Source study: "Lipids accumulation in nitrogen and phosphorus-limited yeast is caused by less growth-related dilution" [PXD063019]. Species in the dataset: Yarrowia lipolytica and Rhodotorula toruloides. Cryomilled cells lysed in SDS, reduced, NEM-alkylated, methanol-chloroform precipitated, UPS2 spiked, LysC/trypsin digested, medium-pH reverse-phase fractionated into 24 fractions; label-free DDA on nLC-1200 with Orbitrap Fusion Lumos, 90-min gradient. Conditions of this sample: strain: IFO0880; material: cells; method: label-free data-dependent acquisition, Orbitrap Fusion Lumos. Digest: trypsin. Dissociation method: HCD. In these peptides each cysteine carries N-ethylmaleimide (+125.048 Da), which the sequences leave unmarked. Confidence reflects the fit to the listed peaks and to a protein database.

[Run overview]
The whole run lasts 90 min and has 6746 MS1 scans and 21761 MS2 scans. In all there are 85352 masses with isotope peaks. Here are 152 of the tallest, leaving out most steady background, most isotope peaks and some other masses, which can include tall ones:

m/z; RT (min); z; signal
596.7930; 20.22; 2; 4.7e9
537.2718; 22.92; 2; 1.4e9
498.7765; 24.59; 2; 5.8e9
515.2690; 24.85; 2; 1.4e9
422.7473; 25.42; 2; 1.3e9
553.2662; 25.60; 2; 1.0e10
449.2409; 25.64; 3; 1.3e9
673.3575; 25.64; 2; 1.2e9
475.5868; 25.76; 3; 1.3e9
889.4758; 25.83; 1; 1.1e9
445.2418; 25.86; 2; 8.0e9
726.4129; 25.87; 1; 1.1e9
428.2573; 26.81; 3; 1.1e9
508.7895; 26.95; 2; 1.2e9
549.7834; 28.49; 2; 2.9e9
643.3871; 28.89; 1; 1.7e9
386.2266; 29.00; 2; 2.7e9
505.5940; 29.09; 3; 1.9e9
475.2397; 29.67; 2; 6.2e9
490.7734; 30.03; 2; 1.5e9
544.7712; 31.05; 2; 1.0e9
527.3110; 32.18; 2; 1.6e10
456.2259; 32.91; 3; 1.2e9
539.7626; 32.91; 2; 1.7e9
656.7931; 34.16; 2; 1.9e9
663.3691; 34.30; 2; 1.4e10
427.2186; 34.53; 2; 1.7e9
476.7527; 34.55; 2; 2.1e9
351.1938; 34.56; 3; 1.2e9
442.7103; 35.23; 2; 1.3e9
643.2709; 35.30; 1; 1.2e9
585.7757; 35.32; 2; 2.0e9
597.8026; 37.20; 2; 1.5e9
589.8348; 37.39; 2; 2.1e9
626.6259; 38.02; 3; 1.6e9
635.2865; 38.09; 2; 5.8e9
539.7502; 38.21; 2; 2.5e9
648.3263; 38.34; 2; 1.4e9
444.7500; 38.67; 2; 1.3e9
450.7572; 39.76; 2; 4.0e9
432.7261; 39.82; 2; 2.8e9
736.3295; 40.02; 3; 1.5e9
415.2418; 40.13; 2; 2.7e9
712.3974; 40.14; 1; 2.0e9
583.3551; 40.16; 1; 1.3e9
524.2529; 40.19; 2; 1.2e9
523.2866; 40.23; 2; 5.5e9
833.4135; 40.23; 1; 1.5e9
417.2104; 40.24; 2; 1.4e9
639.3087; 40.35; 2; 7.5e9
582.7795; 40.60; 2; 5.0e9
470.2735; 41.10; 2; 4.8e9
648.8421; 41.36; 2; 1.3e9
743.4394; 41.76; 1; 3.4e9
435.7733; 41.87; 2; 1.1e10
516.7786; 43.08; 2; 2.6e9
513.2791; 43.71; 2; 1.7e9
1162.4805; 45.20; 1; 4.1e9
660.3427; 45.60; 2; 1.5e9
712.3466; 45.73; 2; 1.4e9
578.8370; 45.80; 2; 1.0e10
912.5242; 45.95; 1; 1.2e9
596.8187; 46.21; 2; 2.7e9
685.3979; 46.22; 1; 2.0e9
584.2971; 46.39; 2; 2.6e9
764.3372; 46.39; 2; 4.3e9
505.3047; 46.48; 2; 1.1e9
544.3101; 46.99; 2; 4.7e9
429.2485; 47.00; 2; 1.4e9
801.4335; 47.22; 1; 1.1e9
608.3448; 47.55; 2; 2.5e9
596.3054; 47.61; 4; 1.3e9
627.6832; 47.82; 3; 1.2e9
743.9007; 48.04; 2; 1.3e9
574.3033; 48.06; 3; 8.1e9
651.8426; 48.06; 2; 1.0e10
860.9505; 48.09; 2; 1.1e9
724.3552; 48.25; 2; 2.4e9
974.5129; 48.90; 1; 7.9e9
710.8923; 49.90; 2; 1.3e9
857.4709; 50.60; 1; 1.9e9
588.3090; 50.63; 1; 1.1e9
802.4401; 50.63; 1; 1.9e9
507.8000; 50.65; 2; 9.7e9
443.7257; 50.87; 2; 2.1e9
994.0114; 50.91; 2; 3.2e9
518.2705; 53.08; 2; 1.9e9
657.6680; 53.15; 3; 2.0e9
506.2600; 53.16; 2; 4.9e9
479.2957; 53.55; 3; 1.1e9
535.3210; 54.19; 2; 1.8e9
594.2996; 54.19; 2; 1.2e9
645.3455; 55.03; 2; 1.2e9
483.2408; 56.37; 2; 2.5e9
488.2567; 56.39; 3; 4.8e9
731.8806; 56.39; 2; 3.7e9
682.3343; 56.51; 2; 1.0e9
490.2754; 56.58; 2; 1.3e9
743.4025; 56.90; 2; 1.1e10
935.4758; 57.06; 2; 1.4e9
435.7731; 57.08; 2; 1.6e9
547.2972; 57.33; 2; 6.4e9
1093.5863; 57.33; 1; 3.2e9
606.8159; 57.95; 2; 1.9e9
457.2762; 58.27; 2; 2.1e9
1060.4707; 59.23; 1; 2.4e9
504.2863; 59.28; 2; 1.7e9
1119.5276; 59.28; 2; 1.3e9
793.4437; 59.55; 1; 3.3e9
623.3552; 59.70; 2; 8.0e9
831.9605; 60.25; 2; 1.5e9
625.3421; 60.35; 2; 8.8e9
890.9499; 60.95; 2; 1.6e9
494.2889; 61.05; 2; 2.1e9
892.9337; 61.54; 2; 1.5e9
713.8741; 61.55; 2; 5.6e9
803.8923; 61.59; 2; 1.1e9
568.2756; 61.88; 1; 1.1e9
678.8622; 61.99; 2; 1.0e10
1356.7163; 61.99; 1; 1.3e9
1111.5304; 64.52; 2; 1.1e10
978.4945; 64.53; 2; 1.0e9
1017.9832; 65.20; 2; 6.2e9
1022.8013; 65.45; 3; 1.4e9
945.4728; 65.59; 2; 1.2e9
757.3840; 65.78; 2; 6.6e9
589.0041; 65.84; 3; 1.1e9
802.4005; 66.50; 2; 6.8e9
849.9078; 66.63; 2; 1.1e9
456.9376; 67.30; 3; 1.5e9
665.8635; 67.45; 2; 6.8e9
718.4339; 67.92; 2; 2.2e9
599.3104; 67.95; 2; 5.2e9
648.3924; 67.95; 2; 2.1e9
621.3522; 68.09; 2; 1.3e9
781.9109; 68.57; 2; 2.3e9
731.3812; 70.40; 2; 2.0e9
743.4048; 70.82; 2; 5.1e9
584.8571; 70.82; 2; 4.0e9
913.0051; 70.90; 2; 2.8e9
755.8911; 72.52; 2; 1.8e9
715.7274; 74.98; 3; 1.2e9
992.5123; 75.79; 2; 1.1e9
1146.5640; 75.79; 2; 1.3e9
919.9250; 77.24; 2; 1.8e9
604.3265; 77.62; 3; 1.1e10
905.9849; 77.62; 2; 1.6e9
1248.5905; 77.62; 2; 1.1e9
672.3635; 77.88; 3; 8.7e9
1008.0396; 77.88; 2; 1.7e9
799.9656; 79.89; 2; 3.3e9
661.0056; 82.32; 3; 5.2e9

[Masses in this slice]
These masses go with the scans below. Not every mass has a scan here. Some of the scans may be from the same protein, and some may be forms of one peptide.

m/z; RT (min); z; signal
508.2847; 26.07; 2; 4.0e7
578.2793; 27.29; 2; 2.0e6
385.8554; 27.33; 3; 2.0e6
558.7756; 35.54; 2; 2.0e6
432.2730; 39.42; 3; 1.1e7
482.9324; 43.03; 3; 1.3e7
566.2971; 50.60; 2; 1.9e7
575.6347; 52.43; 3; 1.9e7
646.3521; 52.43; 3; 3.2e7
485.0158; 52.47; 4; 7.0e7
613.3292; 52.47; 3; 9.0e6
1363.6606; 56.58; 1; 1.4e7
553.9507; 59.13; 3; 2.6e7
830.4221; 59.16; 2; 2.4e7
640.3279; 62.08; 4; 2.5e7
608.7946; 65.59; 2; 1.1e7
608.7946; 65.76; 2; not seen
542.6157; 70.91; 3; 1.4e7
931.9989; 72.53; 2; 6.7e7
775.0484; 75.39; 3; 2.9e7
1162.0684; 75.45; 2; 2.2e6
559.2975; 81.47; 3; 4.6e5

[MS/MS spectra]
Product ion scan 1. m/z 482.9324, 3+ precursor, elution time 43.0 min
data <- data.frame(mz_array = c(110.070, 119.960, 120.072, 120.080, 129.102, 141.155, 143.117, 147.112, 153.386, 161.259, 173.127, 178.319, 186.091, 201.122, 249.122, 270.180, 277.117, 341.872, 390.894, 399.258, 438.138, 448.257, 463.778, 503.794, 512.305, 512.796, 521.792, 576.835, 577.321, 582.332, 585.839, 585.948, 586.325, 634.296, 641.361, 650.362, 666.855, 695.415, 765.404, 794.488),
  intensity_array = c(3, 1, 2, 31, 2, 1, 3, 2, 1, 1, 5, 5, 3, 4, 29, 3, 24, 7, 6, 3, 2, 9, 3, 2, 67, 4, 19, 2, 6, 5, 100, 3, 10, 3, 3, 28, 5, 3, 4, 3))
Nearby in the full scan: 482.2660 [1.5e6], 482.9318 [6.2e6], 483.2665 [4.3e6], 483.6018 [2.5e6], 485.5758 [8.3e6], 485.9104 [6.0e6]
Peak annotations:
120.080 → immonium F
129.102 → y_1-H2O
147.112 → y_1
249.122 → a_2
277.117 → b_2
341.872 → y_9³⁺
390.894 → y_10³⁺
399.258 → y_7²⁺
463.778 → y_8²⁺
503.794 → y_9-NH3²⁺
512.305 → y_9²⁺
576.835 → y_10-H2O²⁺
577.321 → y_10-NH3²⁺
585.839 → y_10²⁺
641.361 → y_11-H2O²⁺
650.362 → y_11²⁺
Proposed peptides:
1. FEFPERPGALRK 0.99
Source protein: Threonine dehydratase (RHTO0S_06e00188g, A0A061AVR0)

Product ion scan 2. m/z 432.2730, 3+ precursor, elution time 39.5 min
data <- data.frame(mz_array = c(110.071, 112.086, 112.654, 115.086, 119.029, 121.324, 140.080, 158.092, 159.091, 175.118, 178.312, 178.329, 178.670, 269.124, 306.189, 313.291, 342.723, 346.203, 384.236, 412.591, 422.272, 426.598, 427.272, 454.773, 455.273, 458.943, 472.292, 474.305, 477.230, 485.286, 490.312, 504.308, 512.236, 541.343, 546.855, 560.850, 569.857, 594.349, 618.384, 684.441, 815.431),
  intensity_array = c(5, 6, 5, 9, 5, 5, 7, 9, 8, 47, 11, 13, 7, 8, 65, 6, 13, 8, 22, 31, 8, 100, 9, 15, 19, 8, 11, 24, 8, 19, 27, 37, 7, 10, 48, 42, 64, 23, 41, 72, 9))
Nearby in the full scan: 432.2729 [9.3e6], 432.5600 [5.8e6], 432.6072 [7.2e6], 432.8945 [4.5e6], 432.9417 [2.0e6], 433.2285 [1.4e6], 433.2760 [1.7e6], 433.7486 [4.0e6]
Peak annotations:
112.086 → immonium R-NH3
158.092 → y_1-NH3
175.118 → y_1
306.189 → b_6²⁺
342.723 → y_6²⁺
346.203 → b_7-NH3²⁺
384.236 → b_4
426.598 → parent-NH3³⁺
454.773 → b_9²⁺
455.273 → b_5
474.305 → y_4
504.308 → b_10²⁺
541.343 → y_10²⁺
560.850 → b_11²⁺
569.857 → y_11²⁺
594.349 → b_6-NH3
684.441 → y_6
Proposed peptides:
1. RGGLARPLSVLR 0.99
Source protein: Mitochondrial protein (AAT19DRAFT_15148, A0A2T0A6D3)

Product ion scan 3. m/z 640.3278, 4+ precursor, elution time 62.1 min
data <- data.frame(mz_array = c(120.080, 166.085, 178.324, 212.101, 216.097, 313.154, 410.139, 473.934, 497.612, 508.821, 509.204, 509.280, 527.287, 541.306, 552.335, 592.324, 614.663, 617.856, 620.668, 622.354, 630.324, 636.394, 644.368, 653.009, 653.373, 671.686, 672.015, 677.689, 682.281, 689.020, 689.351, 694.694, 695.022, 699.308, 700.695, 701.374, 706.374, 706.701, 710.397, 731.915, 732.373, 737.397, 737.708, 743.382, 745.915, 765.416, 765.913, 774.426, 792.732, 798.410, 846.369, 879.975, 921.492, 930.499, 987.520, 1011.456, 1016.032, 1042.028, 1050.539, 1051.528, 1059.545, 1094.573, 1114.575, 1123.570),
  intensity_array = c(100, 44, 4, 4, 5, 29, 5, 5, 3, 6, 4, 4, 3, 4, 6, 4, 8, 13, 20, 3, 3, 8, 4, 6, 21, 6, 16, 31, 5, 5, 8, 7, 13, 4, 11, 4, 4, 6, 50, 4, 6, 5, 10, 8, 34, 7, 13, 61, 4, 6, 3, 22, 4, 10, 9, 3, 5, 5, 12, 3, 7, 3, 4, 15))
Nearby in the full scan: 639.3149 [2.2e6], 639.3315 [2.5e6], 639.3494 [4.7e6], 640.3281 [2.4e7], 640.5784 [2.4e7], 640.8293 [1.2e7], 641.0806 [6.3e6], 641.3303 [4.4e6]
Peak annotations:
120.080 → immonium F
166.085 → y_1
212.101 → internal-PN
216.097 → internal-NT
313.154 → y_2
473.934 → b_13³⁺
497.612 → b_14³⁺
508.821 → b_9²⁺
552.335 → b_10²⁺
617.856 → b_11²⁺
620.668 → b_18³⁺
636.394 → b_5
644.368 → b_12-H2O²⁺
653.373 → b_12²⁺
677.689 → b_20³⁺
682.281 → y_6-NH3
699.308 → y_6
706.701 → b_21³⁺
710.397 → b_13²⁺
737.397 → b_14-NH3²⁺
745.915 → b_14²⁺
765.416 → b_15-H2O²⁺
765.913 → b_15-NH3²⁺
774.426 → b_15²⁺
798.410 → b_23³⁺
879.975 → b_17²⁺
921.492 → b_18-H2O²⁺
930.499 → b_18²⁺
987.520 → b_19²⁺
1011.456 → y_9
1016.032 → b_20²⁺
1050.539 → b_21-H2O²⁺
1059.545 → b_21²⁺
1114.575 → b_22-H2O²⁺
1123.570 → b_22²⁺
Proposed peptides:
1. LRHTKPGLLSMANAGPNTNGSQFF 0.99
Source protein: Peptidyl-prolyl cis-trans isomerase (Rt10032_c02g0744, A0A511K8Q7)

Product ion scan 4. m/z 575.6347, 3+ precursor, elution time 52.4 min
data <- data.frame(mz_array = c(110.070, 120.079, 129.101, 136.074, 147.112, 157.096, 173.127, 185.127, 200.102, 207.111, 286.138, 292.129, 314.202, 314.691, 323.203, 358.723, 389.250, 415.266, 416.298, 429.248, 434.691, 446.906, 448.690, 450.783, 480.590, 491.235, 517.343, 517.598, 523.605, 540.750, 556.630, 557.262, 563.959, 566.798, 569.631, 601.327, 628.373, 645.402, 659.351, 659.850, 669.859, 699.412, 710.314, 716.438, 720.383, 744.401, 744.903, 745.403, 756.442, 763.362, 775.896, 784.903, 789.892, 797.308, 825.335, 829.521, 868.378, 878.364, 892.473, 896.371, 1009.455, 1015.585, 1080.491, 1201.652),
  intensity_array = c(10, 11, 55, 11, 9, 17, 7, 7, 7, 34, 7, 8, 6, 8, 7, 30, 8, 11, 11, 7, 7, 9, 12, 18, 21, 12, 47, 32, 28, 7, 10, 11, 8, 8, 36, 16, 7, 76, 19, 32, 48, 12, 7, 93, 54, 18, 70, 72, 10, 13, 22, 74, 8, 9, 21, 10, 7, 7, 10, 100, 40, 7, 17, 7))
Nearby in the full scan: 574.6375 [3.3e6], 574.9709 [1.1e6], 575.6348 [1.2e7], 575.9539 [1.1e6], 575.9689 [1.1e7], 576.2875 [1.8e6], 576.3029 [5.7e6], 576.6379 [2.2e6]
Peak annotations:
110.070 → immonium H
129.101 → a_2
147.112 → y_1
157.096 → b_2
185.127 → internal-AL
200.102 → internal-AQ
286.138 → b_3
314.202 → y_5-H2O²⁺
314.691 → y_5-NH3²⁺
323.203 → y_5²⁺
358.723 → y_6²⁺
415.266 → y_7²⁺
416.298 → y_3
448.690 → b_9²⁺
450.783 → y_8²⁺
480.590 → y_13³⁺
517.343 → y_4
523.605 → y_14³⁺
540.750 → b_11²⁺
556.630 → y_15³⁺
569.631 → parent-H2O³⁺
601.327 → y_11²⁺
628.373 → y_5-NH3
645.402 → y_5
669.859 → y_12²⁺
699.412 → y_6-NH3
710.314 → b_7
716.438 → y_6
720.383 → y_13²⁺
775.896 → y_14-H2O²⁺
784.903 → y_14²⁺
789.892 → b_15²⁺
825.335 → b_8
829.521 → y_7
868.378 → a_9
878.364 → b_9-H2O
896.371 → b_9
1009.455 → b_10
1015.585 → y_9
1080.491 → b_11
1201.652 → y_11
Proposed peptides:
1. GVETHDADALAQTLRK 0.99
Source protein: Threonine dehydratase (RHTO0S_06e00188g, A0A061AVR0)

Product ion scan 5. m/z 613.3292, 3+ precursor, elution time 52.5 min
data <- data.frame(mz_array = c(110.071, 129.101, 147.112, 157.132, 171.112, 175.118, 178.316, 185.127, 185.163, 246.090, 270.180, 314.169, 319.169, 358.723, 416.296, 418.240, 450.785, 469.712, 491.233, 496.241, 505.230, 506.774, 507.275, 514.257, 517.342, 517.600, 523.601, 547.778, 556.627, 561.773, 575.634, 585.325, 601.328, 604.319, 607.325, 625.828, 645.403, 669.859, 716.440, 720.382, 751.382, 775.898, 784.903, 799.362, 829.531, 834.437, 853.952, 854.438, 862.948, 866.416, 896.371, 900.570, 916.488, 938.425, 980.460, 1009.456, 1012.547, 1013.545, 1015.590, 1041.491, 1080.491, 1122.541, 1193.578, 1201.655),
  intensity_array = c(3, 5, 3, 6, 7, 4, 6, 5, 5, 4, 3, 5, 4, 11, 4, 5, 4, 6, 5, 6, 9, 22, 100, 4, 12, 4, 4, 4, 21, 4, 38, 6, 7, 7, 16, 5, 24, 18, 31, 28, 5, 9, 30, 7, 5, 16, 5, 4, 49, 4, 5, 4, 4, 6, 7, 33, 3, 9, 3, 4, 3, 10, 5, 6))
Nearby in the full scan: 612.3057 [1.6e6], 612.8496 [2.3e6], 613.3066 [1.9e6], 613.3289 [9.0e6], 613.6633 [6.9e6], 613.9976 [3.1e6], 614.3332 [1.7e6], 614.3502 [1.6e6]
Compared with scan 4, this peptide measures about 113.08 Da heavier. Shared peaks include scan 4's y_9, y_11, y_11²⁺, y_12²⁺, y_13²⁺, y_14²⁺, y_14³⁺ and y_15³⁺. Moved by the same mass, divided by the ion's charge: that scan's b_2 to 270.180 (b_3 here), b_8 to 938.425 (b_9 here), b_9 to 1009.456 (b_10 here), b_9²⁺ to 505.230 (b_10²⁺ here), b_10 to 1122.541 (b_11 here).
Peak annotations:
110.071 → immonium H
129.101 → y_1-H2O
147.112 → y_1
157.132 → internal-AL-CO
171.112 → b_2
185.127 → internal-AL
270.180 → b_3
319.169 → b_6²⁺
358.723 → y_6²⁺
416.296 → y_3
450.785 → y_8²⁺
469.712 → b_9²⁺
505.230 → b_10²⁺
517.342 → y_4
523.601 → y_14³⁺
556.627 → y_15³⁺
561.773 → b_11²⁺
575.634 → y_16³⁺
601.328 → y_11²⁺
607.325 → parent-H2O³⁺
645.403 → y_5
669.859 → y_12²⁺
716.440 → y_6
720.382 → y_13²⁺
775.898 → y_14-H2O²⁺
784.903 → y_14²⁺
829.531 → y_7
834.437 → y_15²⁺
853.952 → y_16-H2O²⁺
854.438 → y_16-NH3²⁺
862.948 → y_16²⁺
900.570 → y_8
938.425 → b_9
1009.456 → b_10
1015.590 → y_9
1122.541 → b_11
1193.578 → b_12
1201.655 → y_11
Proposed peptides:
1. IGVETHDADALAQTLRK 0.99
Source protein: Threonine dehydratase (RHTO0S_06e00188g, A0A061AVR0)

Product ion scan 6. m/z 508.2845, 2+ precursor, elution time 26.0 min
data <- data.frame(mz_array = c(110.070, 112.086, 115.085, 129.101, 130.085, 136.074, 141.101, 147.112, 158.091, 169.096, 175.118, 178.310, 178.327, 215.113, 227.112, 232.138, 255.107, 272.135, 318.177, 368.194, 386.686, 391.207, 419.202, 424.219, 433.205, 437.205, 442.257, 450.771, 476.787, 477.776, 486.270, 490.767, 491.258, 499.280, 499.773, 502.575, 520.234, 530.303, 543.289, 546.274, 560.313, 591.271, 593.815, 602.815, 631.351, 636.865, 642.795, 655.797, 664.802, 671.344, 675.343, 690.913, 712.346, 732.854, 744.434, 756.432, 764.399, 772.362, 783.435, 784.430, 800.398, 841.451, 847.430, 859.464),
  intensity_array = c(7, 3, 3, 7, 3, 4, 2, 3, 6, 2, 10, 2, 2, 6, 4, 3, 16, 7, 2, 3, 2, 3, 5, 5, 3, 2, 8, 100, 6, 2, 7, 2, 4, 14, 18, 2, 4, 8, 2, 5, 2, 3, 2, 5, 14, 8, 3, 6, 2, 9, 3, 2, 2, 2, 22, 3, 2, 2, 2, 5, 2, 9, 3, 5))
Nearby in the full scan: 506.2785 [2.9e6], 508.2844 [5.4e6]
Peak annotations:
112.086 → immonium R-NH3
158.091 → y_1-NH3
175.118 → y_1
215.113 → y_2-NH3
232.138 → y_2
255.107 → b_2-NH3
272.135 → b_2
368.194 → b_3-NH3
442.257 → y_8-NH3²⁺
450.771 → y_8²⁺
486.270 → b_4
499.280 → parent-H2O²⁺
499.773 → parent-NH3²⁺
530.303 → y_5
543.289 → b_5
631.351 → y_6
671.344 → b_6
744.434 → y_7
756.432 → a_7
784.430 → b_7
841.451 → b_8
Proposed peptides:
1. DRLTGQLGR 0.99
Source protein: BY PROTMAP: gi|647400271|emb|CDR45588.1| RHTO0S11e02322g1_1 [Rhodosporidium toruloides] (FGENESH: predicted gene_3.85, A0A0K3CA99)

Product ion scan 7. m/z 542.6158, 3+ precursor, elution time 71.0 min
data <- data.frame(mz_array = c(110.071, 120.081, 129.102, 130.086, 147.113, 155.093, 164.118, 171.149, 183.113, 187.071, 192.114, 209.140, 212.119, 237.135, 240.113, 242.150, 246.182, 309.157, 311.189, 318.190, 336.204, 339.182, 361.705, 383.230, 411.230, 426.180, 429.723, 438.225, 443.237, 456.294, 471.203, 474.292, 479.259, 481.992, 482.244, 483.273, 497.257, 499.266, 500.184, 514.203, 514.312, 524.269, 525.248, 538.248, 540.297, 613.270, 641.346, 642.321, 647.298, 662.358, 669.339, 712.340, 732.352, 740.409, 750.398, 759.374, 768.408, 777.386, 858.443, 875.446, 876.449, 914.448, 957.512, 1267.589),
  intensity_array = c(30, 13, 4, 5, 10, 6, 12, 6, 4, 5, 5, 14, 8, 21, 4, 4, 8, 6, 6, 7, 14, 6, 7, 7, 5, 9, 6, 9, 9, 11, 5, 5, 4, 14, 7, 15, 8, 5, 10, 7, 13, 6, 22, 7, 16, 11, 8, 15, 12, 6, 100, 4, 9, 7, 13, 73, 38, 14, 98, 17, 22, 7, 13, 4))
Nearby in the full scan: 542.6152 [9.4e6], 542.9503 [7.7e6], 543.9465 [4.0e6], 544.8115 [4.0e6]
Peak annotations:
110.071 → immonium H
120.081 → immonium F
129.102 → y_1-H2O
130.086 → y_1-NH3
147.113 → y_1
187.071 → internal-GE
209.140 → a_2
237.135 → b_2
246.182 → y_2
318.190 → b_3-H2O
336.204 → b_3
429.723 → y_8²⁺
474.292 → y_4
479.259 → y_9²⁺
483.273 → b_4
540.297 → b_5
641.346 → a_6
662.358 → y_6
669.339 → b_6
740.409 → a_7
750.398 → b_7-H2O
759.374 → y_7
768.408 → b_7
858.443 → y_8
957.512 → y_9
1267.589 → b_12
Proposed peptides:
1. HVVFGEVVD(-18.01)GMDIVK 0.85
Source protein: Peptidyl-prolyl cis-trans isomerase (Rt10032_c02g0744, A0A511K8Q7)

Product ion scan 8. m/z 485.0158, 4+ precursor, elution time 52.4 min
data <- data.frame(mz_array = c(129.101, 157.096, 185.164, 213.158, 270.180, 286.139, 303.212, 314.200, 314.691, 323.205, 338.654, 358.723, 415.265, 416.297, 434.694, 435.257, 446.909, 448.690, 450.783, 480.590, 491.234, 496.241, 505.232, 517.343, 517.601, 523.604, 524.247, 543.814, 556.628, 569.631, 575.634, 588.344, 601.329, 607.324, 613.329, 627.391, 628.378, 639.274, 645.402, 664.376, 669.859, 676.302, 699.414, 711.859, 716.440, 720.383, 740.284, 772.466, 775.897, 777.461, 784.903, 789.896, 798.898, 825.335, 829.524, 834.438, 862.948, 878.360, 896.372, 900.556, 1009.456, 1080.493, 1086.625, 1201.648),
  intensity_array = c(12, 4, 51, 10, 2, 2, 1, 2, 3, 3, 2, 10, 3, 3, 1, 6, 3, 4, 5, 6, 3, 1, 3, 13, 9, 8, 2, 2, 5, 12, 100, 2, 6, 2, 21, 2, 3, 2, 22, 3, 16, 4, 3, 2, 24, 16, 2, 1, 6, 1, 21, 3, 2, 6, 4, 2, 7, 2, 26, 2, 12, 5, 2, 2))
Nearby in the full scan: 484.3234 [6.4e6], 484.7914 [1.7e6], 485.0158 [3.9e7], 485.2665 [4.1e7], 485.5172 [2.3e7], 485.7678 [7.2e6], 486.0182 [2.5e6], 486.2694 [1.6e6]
Relative to scan 5, this peptide measures about 99.07 Da heavier. The two peak together, so the shorter may have broken off the longer in the ion source. The peaks in common include scan 5's y_12²⁺, y_13²⁺, y_14²⁺, y_14³⁺, y_15²⁺, y_15³⁺, y_16²⁺ and y_16³⁺. Moved by the same mass: that scan's b_2 to 270.180 (b_3 here).
Peak annotations:
129.101 → y_1-H2O
157.096 → internal-GV
185.164 → a_2
213.158 → b_2
270.180 → b_3
286.139 → internal-GVE
303.212 → y_2
314.200 → y_5-H2O²⁺
314.691 → y_5-NH3²⁺
323.205 → y_5²⁺
358.723 → y_6²⁺
415.265 → y_7²⁺
416.297 → y_3
446.909 → y_12³⁺
450.783 → y_8²⁺
480.590 → y_13³⁺
517.343 → y_4
523.604 → y_14³⁺
543.814 → y_10²⁺
556.628 → y_15³⁺
575.634 → y_16³⁺
601.329 → y_11²⁺
613.329 → y_17³⁺
627.391 → y_5-H2O
628.378 → y_5-NH3
645.402 → y_5
669.859 → y_12²⁺
699.414 → y_6-NH3
716.440 → y_6
720.383 → y_13²⁺
775.897 → y_14-H2O²⁺
784.903 → y_14²⁺
829.524 → y_7
834.438 → y_15²⁺
862.948 → y_16²⁺
900.556 → y_8
1086.625 → y_10
1201.648 → y_11
Proposed peptides:
1. VIGVETHDADALAQTLRK 0.99
Source protein: Threonine dehydratase (RHTO0S_06e00188g, A0A061AVR0)

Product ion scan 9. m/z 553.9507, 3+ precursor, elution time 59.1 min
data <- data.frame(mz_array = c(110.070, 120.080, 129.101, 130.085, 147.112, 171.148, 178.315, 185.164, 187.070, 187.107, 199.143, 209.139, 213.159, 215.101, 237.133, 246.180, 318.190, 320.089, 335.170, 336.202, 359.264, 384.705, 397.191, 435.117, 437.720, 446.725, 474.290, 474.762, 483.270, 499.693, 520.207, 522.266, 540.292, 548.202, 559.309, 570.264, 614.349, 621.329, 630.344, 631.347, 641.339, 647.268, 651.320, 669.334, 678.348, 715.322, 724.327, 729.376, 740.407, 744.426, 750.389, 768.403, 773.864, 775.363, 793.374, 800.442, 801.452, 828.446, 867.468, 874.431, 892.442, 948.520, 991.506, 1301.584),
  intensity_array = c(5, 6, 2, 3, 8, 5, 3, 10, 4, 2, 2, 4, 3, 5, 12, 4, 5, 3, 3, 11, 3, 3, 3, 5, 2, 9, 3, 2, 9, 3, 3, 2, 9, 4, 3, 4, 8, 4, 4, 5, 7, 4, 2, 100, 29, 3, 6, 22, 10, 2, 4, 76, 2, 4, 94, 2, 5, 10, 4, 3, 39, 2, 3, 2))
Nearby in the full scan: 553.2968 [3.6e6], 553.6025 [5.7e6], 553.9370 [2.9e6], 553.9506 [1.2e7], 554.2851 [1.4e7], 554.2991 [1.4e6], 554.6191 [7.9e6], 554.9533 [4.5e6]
Relative to scan 7, this peptide measures about 34.00 Da heavier. The peaks in common include that scan's b_3, b_4, b_5, b_6, b_7, y_1, y_2 and y_4. Shifted by that mass, divided by the ion's charge: that scan's b_12 to 1301.584, y_7 to 793.374, y_8 to 892.442, y_8²⁺ to 446.725, y_9 to 991.506.
Peak annotations:
110.070 → immonium H
120.080 → immonium F
129.101 → y_1-H2O
130.085 → y_1-NH3
147.112 → y_1
171.148 → internal-VV-CO
185.164 → internal-IV-CO
187.070 → internal-GE
187.107 → internal-VD-CO
199.143 → internal-VV
209.139 → a_2
213.159 → internal-IV
215.101 → internal-VD
237.133 → b_2
246.180 → y_2
318.190 → b_3-H2O
320.089 → internal-DGM(+15.99)
335.170 → b_6²⁺
336.202 → b_3
359.264 → y_3
384.705 → b_7²⁺
397.191 → y_7²⁺
435.117 → internal-DGM(+15.99)D
437.720 → y_8-H2O²⁺
446.725 → y_8²⁺
474.290 → y_4
483.270 → b_4
540.292 → b_5
614.349 → y_6-CH4SO
621.329 → y_5
641.339 → a_6
651.320 → b_6-H2O
669.334 → b_6
678.348 → y_6
729.376 → y_7-CH4SO
740.407 → a_7
750.389 → b_7-H2O
768.403 → b_7
775.363 → y_7-H2O
793.374 → y_7
828.446 → y_8-CH4SO
867.468 → b_8
874.431 → y_8-H2O
892.442 → y_8
991.506 → y_9
1301.584 → b_12
Proposed peptides:
1. HVVFGEVVDGM(+15.99)DIVK 0.99
Source protein: Peptidyl-prolyl cis-trans isomerase (Rt10032_c02g0744, A0A511K8Q7)

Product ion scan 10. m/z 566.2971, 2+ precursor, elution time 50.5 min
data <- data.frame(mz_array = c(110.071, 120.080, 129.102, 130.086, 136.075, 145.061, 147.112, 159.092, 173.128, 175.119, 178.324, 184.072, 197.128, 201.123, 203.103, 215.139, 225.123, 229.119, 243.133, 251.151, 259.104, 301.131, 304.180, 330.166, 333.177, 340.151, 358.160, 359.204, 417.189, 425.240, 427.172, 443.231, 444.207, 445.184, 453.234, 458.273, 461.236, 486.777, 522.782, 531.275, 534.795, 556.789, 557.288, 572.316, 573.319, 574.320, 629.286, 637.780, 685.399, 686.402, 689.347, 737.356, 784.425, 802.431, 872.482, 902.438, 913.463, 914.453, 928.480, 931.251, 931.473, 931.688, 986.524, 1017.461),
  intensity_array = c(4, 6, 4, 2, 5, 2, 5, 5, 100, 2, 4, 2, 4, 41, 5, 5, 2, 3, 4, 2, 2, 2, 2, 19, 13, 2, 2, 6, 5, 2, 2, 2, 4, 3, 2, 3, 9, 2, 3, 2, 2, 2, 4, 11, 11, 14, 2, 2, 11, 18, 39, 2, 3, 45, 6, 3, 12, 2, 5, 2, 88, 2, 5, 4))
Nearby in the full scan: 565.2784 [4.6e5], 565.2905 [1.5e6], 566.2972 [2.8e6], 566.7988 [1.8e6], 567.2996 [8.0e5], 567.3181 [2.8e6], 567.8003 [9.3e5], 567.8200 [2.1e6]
Peak annotations:
129.102 → y_1-H2O
130.086 → y_1-NH3
147.112 → y_1
173.128 → a_2
201.123 → b_2
215.139 → internal-LE-CO
225.123 → internal-LE-H2O
229.119 → internal-ID
243.133 → internal-LE
330.166 → b_3
333.177 → y_3
340.151 → internal-EID-H2O
358.160 → internal-EID
425.240 → b_4-H2O
444.207 → y_4-NH3
461.236 → y_4
522.782 → y_9²⁺
557.288 → parent-H2O²⁺
574.320 → y_5
689.347 → y_6
784.425 → y_7-H2O
802.431 → y_7
913.463 → y_8-H2O
914.453 → y_8-NH3
931.473 → y_8
Proposed peptides:
1. SLEIDLQGEK 0.99
Source protein: Arrestin-like N-terminal domain-containing protein (AAT19DRAFT_8426, A0A2T0AH72)

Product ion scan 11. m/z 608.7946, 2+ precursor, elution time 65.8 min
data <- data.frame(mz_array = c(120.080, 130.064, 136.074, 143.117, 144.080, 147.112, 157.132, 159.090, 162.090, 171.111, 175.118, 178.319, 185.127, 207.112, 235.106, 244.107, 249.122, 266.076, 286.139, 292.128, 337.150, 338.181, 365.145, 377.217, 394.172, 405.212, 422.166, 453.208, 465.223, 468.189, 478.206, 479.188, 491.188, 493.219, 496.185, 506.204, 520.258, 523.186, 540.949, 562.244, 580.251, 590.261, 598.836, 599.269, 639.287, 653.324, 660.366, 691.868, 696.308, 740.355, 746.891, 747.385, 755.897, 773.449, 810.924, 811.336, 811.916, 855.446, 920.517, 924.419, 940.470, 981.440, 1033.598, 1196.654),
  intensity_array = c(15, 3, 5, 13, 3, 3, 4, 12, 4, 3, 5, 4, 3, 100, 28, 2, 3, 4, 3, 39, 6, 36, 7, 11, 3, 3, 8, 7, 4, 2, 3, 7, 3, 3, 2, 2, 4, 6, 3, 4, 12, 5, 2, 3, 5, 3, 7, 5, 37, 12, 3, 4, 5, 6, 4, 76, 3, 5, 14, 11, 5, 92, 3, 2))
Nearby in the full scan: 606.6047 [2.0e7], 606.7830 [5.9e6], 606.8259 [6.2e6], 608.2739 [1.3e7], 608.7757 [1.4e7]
Peak annotations:
120.080 → immonium F
136.074 → immonium Y
175.118 → y_1
249.122 → a_2
453.208 → y_3
653.324 → y_5
740.355 → y_6
940.470 → y_8
Proposed peptides:
1. EFSISSLYDR 0.85
Source protein: BY PROTMAP: gi|647400271|emb|CDR45588.1| RHTO0S11e02322g1_1 [Rhodosporidium toruloides] (FGENESH: predicted gene_3.85, A0A0K3CA99)

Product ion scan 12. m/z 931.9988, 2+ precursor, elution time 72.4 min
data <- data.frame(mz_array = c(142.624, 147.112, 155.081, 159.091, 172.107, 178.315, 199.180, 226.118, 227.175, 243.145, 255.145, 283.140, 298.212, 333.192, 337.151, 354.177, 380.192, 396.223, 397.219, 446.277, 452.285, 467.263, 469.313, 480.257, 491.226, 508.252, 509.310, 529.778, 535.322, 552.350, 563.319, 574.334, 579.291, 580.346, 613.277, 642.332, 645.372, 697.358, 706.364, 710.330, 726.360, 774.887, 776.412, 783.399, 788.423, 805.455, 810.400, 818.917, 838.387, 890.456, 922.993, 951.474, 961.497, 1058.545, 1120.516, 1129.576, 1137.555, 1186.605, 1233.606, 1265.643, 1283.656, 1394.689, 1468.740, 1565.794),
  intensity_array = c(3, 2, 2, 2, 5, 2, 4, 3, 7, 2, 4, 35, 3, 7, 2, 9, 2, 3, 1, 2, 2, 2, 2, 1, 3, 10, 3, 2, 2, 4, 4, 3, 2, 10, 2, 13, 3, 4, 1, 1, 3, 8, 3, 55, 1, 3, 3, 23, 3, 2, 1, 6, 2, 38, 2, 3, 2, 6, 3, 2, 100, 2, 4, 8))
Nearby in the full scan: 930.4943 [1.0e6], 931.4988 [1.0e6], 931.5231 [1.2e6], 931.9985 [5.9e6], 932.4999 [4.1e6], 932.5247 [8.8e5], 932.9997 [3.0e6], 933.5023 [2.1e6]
Peak annotations:
147.112 → y_1
155.081 → internal-PG
159.091 → immonium W
199.180 → a_2
226.118 → internal-QP
227.175 → b_2
283.140 → internal-PGQ
298.212 → b_3
333.192 → y_2
354.177 → internal-APGQ
380.192 → internal-PGQP
446.277 → y_3
452.285 → b_5
508.252 → internal-PGQPGA
529.778 → y_10²⁺
552.350 → a_6
563.319 → b_6-NH3
574.334 → y_5
580.346 → b_6
642.332 → y_13²⁺
645.372 → y_6
706.364 → y_14²⁺
726.360 → y_15-NH3²⁺
774.887 → y_16-NH3²⁺
776.412 → y_7
783.399 → y_16²⁺
788.423 → b_9-NH3
805.455 → b_9
810.400 → y_17-NH3²⁺
818.917 → y_17²⁺
890.456 → y_8
922.993 → parent-H2O²⁺
961.497 → y_9
1058.545 → y_10
1129.576 → y_11
1186.605 → y_12
1283.656 → y_13
1394.689 → y_14-NH3
1468.740 → y_15
1565.794 → y_16
Proposed peptides:
1. LLAPGQPGAPANMAGAIWK 0.99
Source protein: FGENESH: predicted gene_2.372 protein (FGENESH: predicted gene_2.372, A0A0K3C9N0)

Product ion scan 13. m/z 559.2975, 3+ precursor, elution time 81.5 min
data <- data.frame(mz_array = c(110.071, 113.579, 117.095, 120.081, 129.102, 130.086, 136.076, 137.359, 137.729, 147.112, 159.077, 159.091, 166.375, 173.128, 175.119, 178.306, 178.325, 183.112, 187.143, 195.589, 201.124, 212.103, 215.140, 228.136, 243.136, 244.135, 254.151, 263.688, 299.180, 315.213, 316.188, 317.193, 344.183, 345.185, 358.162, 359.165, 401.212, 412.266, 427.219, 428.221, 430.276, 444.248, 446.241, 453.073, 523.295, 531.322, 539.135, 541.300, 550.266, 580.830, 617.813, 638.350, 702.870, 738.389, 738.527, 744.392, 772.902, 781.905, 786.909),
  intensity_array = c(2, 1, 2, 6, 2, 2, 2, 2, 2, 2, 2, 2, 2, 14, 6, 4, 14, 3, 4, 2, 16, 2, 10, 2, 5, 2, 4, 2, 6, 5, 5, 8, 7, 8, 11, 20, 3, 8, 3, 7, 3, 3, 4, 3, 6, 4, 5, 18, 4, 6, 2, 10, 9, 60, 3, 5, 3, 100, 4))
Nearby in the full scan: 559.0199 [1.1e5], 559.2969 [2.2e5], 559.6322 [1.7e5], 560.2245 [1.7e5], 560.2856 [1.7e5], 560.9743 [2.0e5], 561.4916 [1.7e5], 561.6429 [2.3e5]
Peak annotations:
120.081 → immonium F
159.077 → internal-SA
173.128 → a_2
175.119 → y_1
183.112 → b_2-H2O
201.124 → b_2
254.151 → b_3-H2O
358.162 → internal-EDI
401.212 → y_3
580.830 → y_9²⁺
638.350 → b_11²⁺
702.870 → y_11²⁺
738.389 → y_12²⁺
744.392 → y_6
772.902 → y_13-H2O²⁺
781.905 → y_13²⁺
Proposed peptides:
1. ISAEDIFRPFVPER 0.99
Source protein: Mitochondrial protein (AAT19DRAFT_15148, A0A2T0A6D3)

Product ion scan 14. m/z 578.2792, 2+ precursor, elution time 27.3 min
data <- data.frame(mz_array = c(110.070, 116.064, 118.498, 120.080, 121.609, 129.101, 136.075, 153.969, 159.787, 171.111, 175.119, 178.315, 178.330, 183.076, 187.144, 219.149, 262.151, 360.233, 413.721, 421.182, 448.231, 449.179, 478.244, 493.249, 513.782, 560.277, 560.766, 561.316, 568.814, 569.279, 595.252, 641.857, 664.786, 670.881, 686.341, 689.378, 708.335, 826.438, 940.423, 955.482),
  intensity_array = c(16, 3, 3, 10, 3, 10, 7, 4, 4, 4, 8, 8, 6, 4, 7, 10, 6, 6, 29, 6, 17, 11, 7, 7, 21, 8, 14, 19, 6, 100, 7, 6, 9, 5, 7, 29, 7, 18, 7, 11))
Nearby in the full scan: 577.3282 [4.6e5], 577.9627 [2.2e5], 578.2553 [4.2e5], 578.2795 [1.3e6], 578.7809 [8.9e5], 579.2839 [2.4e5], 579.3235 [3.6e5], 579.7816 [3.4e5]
Peak annotations:
110.070 → immonium H
175.119 → y_1
183.076 → b_2-H2O
262.151 → y_2
413.721 → y_6²⁺
448.231 → y_3
449.179 → b_4-H2O
478.244 → y_7²⁺
561.316 → y_4
569.279 → parent-H2O²⁺
595.252 → b_5
689.378 → y_5
708.335 → b_6
826.438 → y_6
955.482 → y_7
Proposed peptides:
1. EAEHQIWSR 0.99
Source protein: Mitochondrial protein (AAT19DRAFT_15148, A0A2T0A6D3)

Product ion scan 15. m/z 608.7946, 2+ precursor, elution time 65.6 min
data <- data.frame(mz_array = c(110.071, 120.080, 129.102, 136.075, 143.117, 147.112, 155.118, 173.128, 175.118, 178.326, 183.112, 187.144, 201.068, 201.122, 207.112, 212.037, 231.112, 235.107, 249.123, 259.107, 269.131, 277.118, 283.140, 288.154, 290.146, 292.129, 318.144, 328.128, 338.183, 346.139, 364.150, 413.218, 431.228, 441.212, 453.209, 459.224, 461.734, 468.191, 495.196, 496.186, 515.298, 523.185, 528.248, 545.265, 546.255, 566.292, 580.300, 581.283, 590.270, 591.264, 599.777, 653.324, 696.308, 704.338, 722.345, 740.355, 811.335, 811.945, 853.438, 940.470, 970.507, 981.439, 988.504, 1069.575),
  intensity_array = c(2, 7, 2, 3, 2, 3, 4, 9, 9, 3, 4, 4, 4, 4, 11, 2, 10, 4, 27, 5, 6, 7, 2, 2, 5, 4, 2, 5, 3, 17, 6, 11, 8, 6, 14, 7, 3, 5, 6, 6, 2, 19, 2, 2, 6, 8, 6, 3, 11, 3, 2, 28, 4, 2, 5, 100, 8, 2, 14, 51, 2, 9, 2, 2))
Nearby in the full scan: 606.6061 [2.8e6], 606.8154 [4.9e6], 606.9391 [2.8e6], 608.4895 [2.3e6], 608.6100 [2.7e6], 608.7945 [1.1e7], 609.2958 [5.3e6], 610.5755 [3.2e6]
Same precursor as scan 11 and at about the same time. Recurring here: scan 11's y_1, y_3, y_5, y_6 and y_8.
Peak annotations:
120.080 → immonium F
136.075 → immonium Y
173.128 → internal-SI-CO
175.118 → y_1
183.112 → internal-SI-H2O
201.122 → internal-SI
207.112 → internal-FS-CO
235.107 → internal-FS
249.123 → a_2
259.107 → b_2-H2O
277.118 → b_2
288.154 → internal-SIS
290.146 → y_2
346.139 → b_3-H2O
364.150 → b_3
453.209 → y_3
459.224 → b_4-H2O
461.734 → y_8-H2O²⁺
546.255 → b_5-H2O
566.292 → y_4
653.324 → y_5
722.345 → y_6-H2O
740.355 → y_6
853.438 → y_7
940.470 → y_8
Proposed peptides:
1. EFSISSLYDR 0.99
Source protein: BY PROTMAP: gi|647400271|emb|CDR45588.1| RHTO0S11e02322g1_1 [Rhodosporidium toruloides] (FGENESH: predicted gene_3.85, A0A0K3CA99)

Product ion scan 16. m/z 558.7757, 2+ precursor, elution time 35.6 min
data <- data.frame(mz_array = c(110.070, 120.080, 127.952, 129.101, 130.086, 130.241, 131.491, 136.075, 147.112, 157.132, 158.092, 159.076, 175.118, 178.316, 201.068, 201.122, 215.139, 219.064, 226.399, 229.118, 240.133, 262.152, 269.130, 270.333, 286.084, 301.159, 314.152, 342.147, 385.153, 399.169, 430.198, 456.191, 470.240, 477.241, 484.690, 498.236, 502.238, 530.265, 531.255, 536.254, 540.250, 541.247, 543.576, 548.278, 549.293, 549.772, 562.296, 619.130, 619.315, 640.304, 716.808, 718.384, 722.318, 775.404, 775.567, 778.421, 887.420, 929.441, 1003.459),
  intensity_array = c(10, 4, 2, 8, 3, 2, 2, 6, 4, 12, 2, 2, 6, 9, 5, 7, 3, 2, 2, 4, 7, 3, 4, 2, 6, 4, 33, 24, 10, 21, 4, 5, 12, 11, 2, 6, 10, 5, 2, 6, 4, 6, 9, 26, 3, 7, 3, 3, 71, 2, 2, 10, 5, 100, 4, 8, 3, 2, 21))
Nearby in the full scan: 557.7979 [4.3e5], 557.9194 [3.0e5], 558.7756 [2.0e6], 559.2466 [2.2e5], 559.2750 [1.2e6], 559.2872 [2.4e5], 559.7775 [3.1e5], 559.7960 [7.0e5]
Peak annotations:
158.092 → y_1-NH3
159.076 → internal-AS
175.118 → y_1
262.152 → y_2
286.084 → internal-CG
301.159 → y_6-H2O²⁺
314.152 → a_2
342.147 → b_2
385.153 → internal-CGV
399.169 → b_3
456.191 → internal-CGVA
470.240 → a_4
477.241 → y_4
498.236 → b_4
502.238 → y_9²⁺
530.265 → y_5-H2O
531.255 → y_5-NH3
548.278 → y_5
549.772 → parent-H2O²⁺
619.315 → y_6
640.304 → b_6
718.384 → y_7
775.404 → y_8
1003.459 → y_9
Proposed peptides:
1. LCGVAASQSR 0.99
Source protein: Arrestin-like N-terminal domain-containing protein (AAT19DRAFT_8426, A0A2T0AH72)

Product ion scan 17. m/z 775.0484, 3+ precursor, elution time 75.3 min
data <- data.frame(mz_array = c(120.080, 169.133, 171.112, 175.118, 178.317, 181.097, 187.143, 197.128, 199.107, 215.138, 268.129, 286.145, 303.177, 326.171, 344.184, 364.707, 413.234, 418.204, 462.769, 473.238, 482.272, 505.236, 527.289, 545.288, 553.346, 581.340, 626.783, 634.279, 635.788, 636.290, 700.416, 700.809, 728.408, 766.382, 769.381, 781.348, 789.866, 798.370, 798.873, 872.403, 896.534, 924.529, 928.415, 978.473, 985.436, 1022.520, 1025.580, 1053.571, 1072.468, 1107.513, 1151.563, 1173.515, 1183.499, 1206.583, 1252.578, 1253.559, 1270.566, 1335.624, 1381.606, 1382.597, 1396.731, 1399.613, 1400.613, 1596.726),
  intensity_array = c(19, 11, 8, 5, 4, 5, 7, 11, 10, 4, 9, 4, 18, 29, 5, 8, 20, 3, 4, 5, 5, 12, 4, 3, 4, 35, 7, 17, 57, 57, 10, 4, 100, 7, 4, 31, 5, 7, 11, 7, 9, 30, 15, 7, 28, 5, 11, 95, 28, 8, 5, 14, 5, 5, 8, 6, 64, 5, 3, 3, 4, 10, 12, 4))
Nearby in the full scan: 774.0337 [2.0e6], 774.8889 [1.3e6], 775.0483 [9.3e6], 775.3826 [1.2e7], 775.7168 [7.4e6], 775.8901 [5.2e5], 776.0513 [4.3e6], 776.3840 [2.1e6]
Peak annotations:
120.080 → immonium F
169.133 → internal-PV-CO
171.112 → internal-PT-CO
175.118 → y_1
181.097 → internal-PT-H2O
197.128 → internal-PV
199.107 → internal-PT
303.177 → y_3
326.171 → internal-EPV
364.707 → b_6²⁺
413.234 → b_7²⁺
418.204 → y_4
462.769 → b_8²⁺
473.238 → internal-FPVE
482.272 → b_4
505.236 → y_5
527.289 → b_9²⁺
553.346 → a_5
581.340 → b_5
626.783 → y_12-H2O²⁺
634.279 → y_6
635.788 → y_12²⁺
636.290 → y_12²⁺ 13C
700.416 → a_6
728.408 → b_6
769.381 → parent-NH3³⁺
781.348 → y_7
798.370 → y_15²⁺
798.873 → y_15²⁺ 13C
896.534 → a_8
924.529 → b_8
928.415 → y_8
985.436 → y_9
1025.580 → a_9
1053.571 → b_9
1072.468 → y_10
1173.515 → y_11
1270.566 → y_12
1381.606 → y_13-H2O
1382.597 → y_13-NH3
1399.613 → y_13
1400.613 → y_13 13C
Proposed peptides:
1. REPVVFPVEPTSGFFESDGAR 0.99
Source protein: FGENESH: predicted gene_2.372 protein (FGENESH: predicted gene_2.372, A0A0K3C9N0)

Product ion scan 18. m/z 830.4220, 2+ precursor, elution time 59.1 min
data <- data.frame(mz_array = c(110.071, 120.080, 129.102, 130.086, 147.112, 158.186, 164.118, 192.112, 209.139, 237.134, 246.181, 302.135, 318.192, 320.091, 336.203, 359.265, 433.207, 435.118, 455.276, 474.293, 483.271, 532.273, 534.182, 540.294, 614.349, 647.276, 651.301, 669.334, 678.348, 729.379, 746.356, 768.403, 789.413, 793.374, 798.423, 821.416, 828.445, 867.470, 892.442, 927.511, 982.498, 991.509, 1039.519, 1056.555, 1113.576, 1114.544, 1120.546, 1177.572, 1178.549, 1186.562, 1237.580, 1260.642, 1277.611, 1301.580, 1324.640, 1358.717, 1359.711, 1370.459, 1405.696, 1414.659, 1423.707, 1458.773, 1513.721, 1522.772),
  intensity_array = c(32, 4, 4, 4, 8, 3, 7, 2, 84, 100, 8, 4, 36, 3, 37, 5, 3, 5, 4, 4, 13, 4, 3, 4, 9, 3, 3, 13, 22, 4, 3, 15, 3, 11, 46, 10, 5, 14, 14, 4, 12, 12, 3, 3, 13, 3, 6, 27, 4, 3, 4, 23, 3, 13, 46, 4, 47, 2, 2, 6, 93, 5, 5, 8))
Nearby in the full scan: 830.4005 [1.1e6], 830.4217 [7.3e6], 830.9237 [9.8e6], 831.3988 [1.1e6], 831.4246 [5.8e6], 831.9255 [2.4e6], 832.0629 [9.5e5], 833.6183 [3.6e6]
Same neutral mass as scan 9, at another charge and at about the same time. Recurring here: scan 9's y_1, y_2, y_3, y_4, y_6, y_7, y_8 and y_9.
Peak annotations:
110.071 → immonium H
120.080 → immonium F
129.102 → y_1-H2O
130.086 → y_1-NH3
147.112 → y_1
209.139 → a_2
237.134 → b_2
246.181 → y_2
318.192 → b_3-H2O
320.091 → internal-DGM(+15.99)
336.203 → b_3
359.265 → y_3
433.207 → internal-VFGE
435.118 → internal-DGM(+15.99)D
455.276 → a_4
474.293 → y_4
483.271 → b_4
540.294 → b_5
614.349 → y_6-CH4SO
651.301 → b_12²⁺
669.334 → b_6
678.348 → y_6
729.379 → y_7-CH4SO
768.403 → b_7
793.374 → y_7
798.423 → parent-CH4SO²⁺
821.416 → parent-H2O²⁺
828.445 → y_8-CH4SO
867.470 → b_8
892.442 → y_8
927.511 → y_9-CH4SO
982.498 → b_9
991.509 → y_9
1039.519 → b_10
1056.555 → y_10-CH4SO
1113.576 → y_11-CH4SO
1120.546 → y_10
1177.572 → y_11
1186.562 → b_11
1237.580 → b_12-CH4SO
1260.642 → y_12-CH4SO
1301.580 → b_12
1324.640 → y_12
1359.711 → y_13-CH4SO
1405.696 → y_13-H2O
1414.659 → b_13
1423.707 → y_13
1458.773 → y_14-CH4SO
1513.721 → b_14
1522.772 → y_14
Proposed peptides:
1. HVVFGEVVDGM(+15.99)DIVK 0.99
Source protein: Peptidyl-prolyl cis-trans isomerase (Rt10032_c02g0744, A0A511K8Q7)

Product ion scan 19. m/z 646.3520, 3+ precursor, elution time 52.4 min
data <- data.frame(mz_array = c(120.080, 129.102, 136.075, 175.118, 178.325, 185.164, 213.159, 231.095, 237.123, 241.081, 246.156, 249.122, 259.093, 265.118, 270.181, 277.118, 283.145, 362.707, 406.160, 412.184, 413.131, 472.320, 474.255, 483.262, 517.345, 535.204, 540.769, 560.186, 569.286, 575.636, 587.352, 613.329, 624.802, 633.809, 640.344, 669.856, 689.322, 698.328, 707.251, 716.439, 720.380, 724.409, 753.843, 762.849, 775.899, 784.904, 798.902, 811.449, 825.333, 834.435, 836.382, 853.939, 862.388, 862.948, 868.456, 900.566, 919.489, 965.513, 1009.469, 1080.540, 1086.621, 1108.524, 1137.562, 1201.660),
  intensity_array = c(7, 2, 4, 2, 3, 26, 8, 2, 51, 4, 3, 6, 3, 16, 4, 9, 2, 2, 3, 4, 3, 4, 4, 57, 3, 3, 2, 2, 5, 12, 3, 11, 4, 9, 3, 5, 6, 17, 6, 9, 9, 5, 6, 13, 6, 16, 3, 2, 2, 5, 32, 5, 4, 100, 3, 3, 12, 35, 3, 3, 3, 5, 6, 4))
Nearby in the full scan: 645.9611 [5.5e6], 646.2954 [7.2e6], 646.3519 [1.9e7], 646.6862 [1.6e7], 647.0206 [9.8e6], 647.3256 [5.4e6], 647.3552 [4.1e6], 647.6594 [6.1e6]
The same neutral mass as scan 8, in a different charge state and at about the same time. Recurring here: scan 8's y_11, y_12²⁺, y_13²⁺, y_14²⁺, y_15²⁺, y_16²⁺, y_16³⁺ and y_17³⁺.
Peak annotations:
129.102 → y_1-H2O
185.164 → a_2
213.159 → b_2
270.181 → b_3
517.345 → y_4
575.636 → y_16³⁺
613.329 → y_17³⁺
640.344 → parent-H2O³⁺
669.856 → y_12²⁺
716.439 → y_6
720.380 → y_13²⁺
775.899 → y_14-H2O²⁺
784.904 → y_14²⁺
834.435 → y_15²⁺
853.939 → y_16-H2O²⁺
862.948 → y_16²⁺
900.566 → y_8
919.489 → y_17²⁺
1086.621 → y_10
1108.524 → b_11
1201.660 → y_11
Proposed peptides:
1. VIGVETHDADALAQTLRK 0.99
Source protein: Threonine dehydratase (RHTO0S_06e00188g, A0A061AVR0)
Likely interfering peptide: TYFEEEGDPGSHDLLAR, 3+, precursor 645.96. Ions: y_1 175.118, y_2 246.156, b_2 265.118, b_3 412.184, y_4 472.320, y_5 587.352, y_6 724.409, y_8 868.456, y_9 965.513, y_10 1080.540, y_11 1137.562

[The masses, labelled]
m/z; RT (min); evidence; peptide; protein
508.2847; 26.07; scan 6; DRLTGQLGR; BY PROTMAP: gi|647400271|emb|CDR45588.1| RHTO0S11e02322g1_1 [Rhodosporidium toruloides] (A0A0K3CA99)
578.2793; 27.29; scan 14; EAEHQIWSR; Mitochondrial protein (A0A2T0A6D3)
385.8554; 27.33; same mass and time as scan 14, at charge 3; EAEHQIWSR; Mitochondrial protein (A0A2T0A6D3)
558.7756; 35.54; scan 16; LCGVAASQSR; Arrestin-like N-terminal domain-containing protein (A0A2T0AH72)
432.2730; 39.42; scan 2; RGGLARPLSVLR; Mitochondrial protein (A0A2T0A6D3)
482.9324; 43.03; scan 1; FEFPERPGALRK; Threonine dehydratase (A0A061AVR0)
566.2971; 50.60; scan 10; SLEIDLQGEK; Arrestin-like N-terminal domain-containing protein (A0A2T0AH72)
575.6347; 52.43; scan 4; GVETHDADALAQTLRK; Threonine dehydratase (A0A061AVR0)
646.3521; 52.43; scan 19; VIGVETHDADALAQTLRK; Threonine dehydratase (A0A061AVR0)
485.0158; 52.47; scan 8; VIGVETHDADALAQTLRK; Threonine dehydratase (A0A061AVR0)
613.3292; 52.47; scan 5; IGVETHDADALAQTLRK; Threonine dehydratase (A0A061AVR0)
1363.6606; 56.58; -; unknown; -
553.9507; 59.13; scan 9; HVVFGEVVDGM(+15.99)DIVK; Peptidyl-prolyl cis-trans isomerase (A0A511K8Q7)
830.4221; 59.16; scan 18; HVVFGEVVDGM(+15.99)DIVK; Peptidyl-prolyl cis-trans isomerase (A0A511K8Q7)
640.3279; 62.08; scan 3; LRHTKPGLLSMANAGPNTNGSQFF; Peptidyl-prolyl cis-trans isomerase (A0A511K8Q7)
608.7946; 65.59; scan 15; EFSISSLYDR; BY PROTMAP: gi|647400271|emb|CDR45588.1| RHTO0S11e02322g1_1 [Rhodosporidium toruloides] (A0A0K3CA99)
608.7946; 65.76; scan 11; EFSISSLYDR; BY PROTMAP: gi|647400271|emb|CDR45588.1| RHTO0S11e02322g1_1 [Rhodosporidium toruloides] (A0A0K3CA99)
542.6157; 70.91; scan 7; HVVFGEVVD(-18.01)GMDIVK; Peptidyl-prolyl cis-trans isomerase (A0A511K8Q7)
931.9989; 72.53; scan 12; LLAPGQPGAPANMAGAIWK; FGENESH: predicted gene_2.372 protein (A0A0K3C9N0)
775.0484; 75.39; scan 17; REPVVFPVEPTSGFFESDGAR; FGENESH: predicted gene_2.372 protein (A0A0K3C9N0)
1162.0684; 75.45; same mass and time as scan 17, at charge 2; REPVVFPVEPTSGFFESDGAR; FGENESH: predicted gene_2.372 protein (A0A0K3C9N0)
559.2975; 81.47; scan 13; ISAEDIFRPFVPER; Mitochondrial protein (A0A2T0A6D3)

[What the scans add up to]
- Scans 1, 4, 5, 8 and 19: 4 peptides of Threonine dehydratase (RHTO0S_06e00188g, A0A061AVR0). These scans cover residues 284-301 and 544-555 of its 630 residues.
- Scans 2, 13 and 14: 3 peptides of Mitochondrial protein (AAT19DRAFT_15148, A0A2T0A6D3). These scans cover residues 88-99, 154-167 and 174-182 of its 309 residues.
- Scans 3, 7, 9 and 18: 2 peptides of Peptidyl-prolyl cis-trans isomerase (Rt10032_c02g0744, A0A511K8Q7). These scans cover residues 102-125 and 138-152 of its 177 residues.
- Scans 6, 11 and 15: 2 peptides of BY PROTMAP: gi|647400271|emb|CDR45588.1| RHTO0S11e02322g1_1 [Rhodosporidium toruloides] (FGENESH: predicted gene_3.85, A0A0K3CA99). These scans cover residues 261-269 and 271-280 of its 570 residues.
- Scans 10 and 16: 2 peptides of Arrestin-like N-terminal domain-containing protein (AAT19DRAFT_8426, A0A2T0AH72). These scans cover residues 99-108 and 460-469 of its 594 residues.
- Scans 12 and 17: 2 peptides of FGENESH: predicted gene_2.372 protein (FGENESH: predicted gene_2.372, A0A0K3C9N0). These scans cover residues 155-173 and 321-341 of its 1687 residues.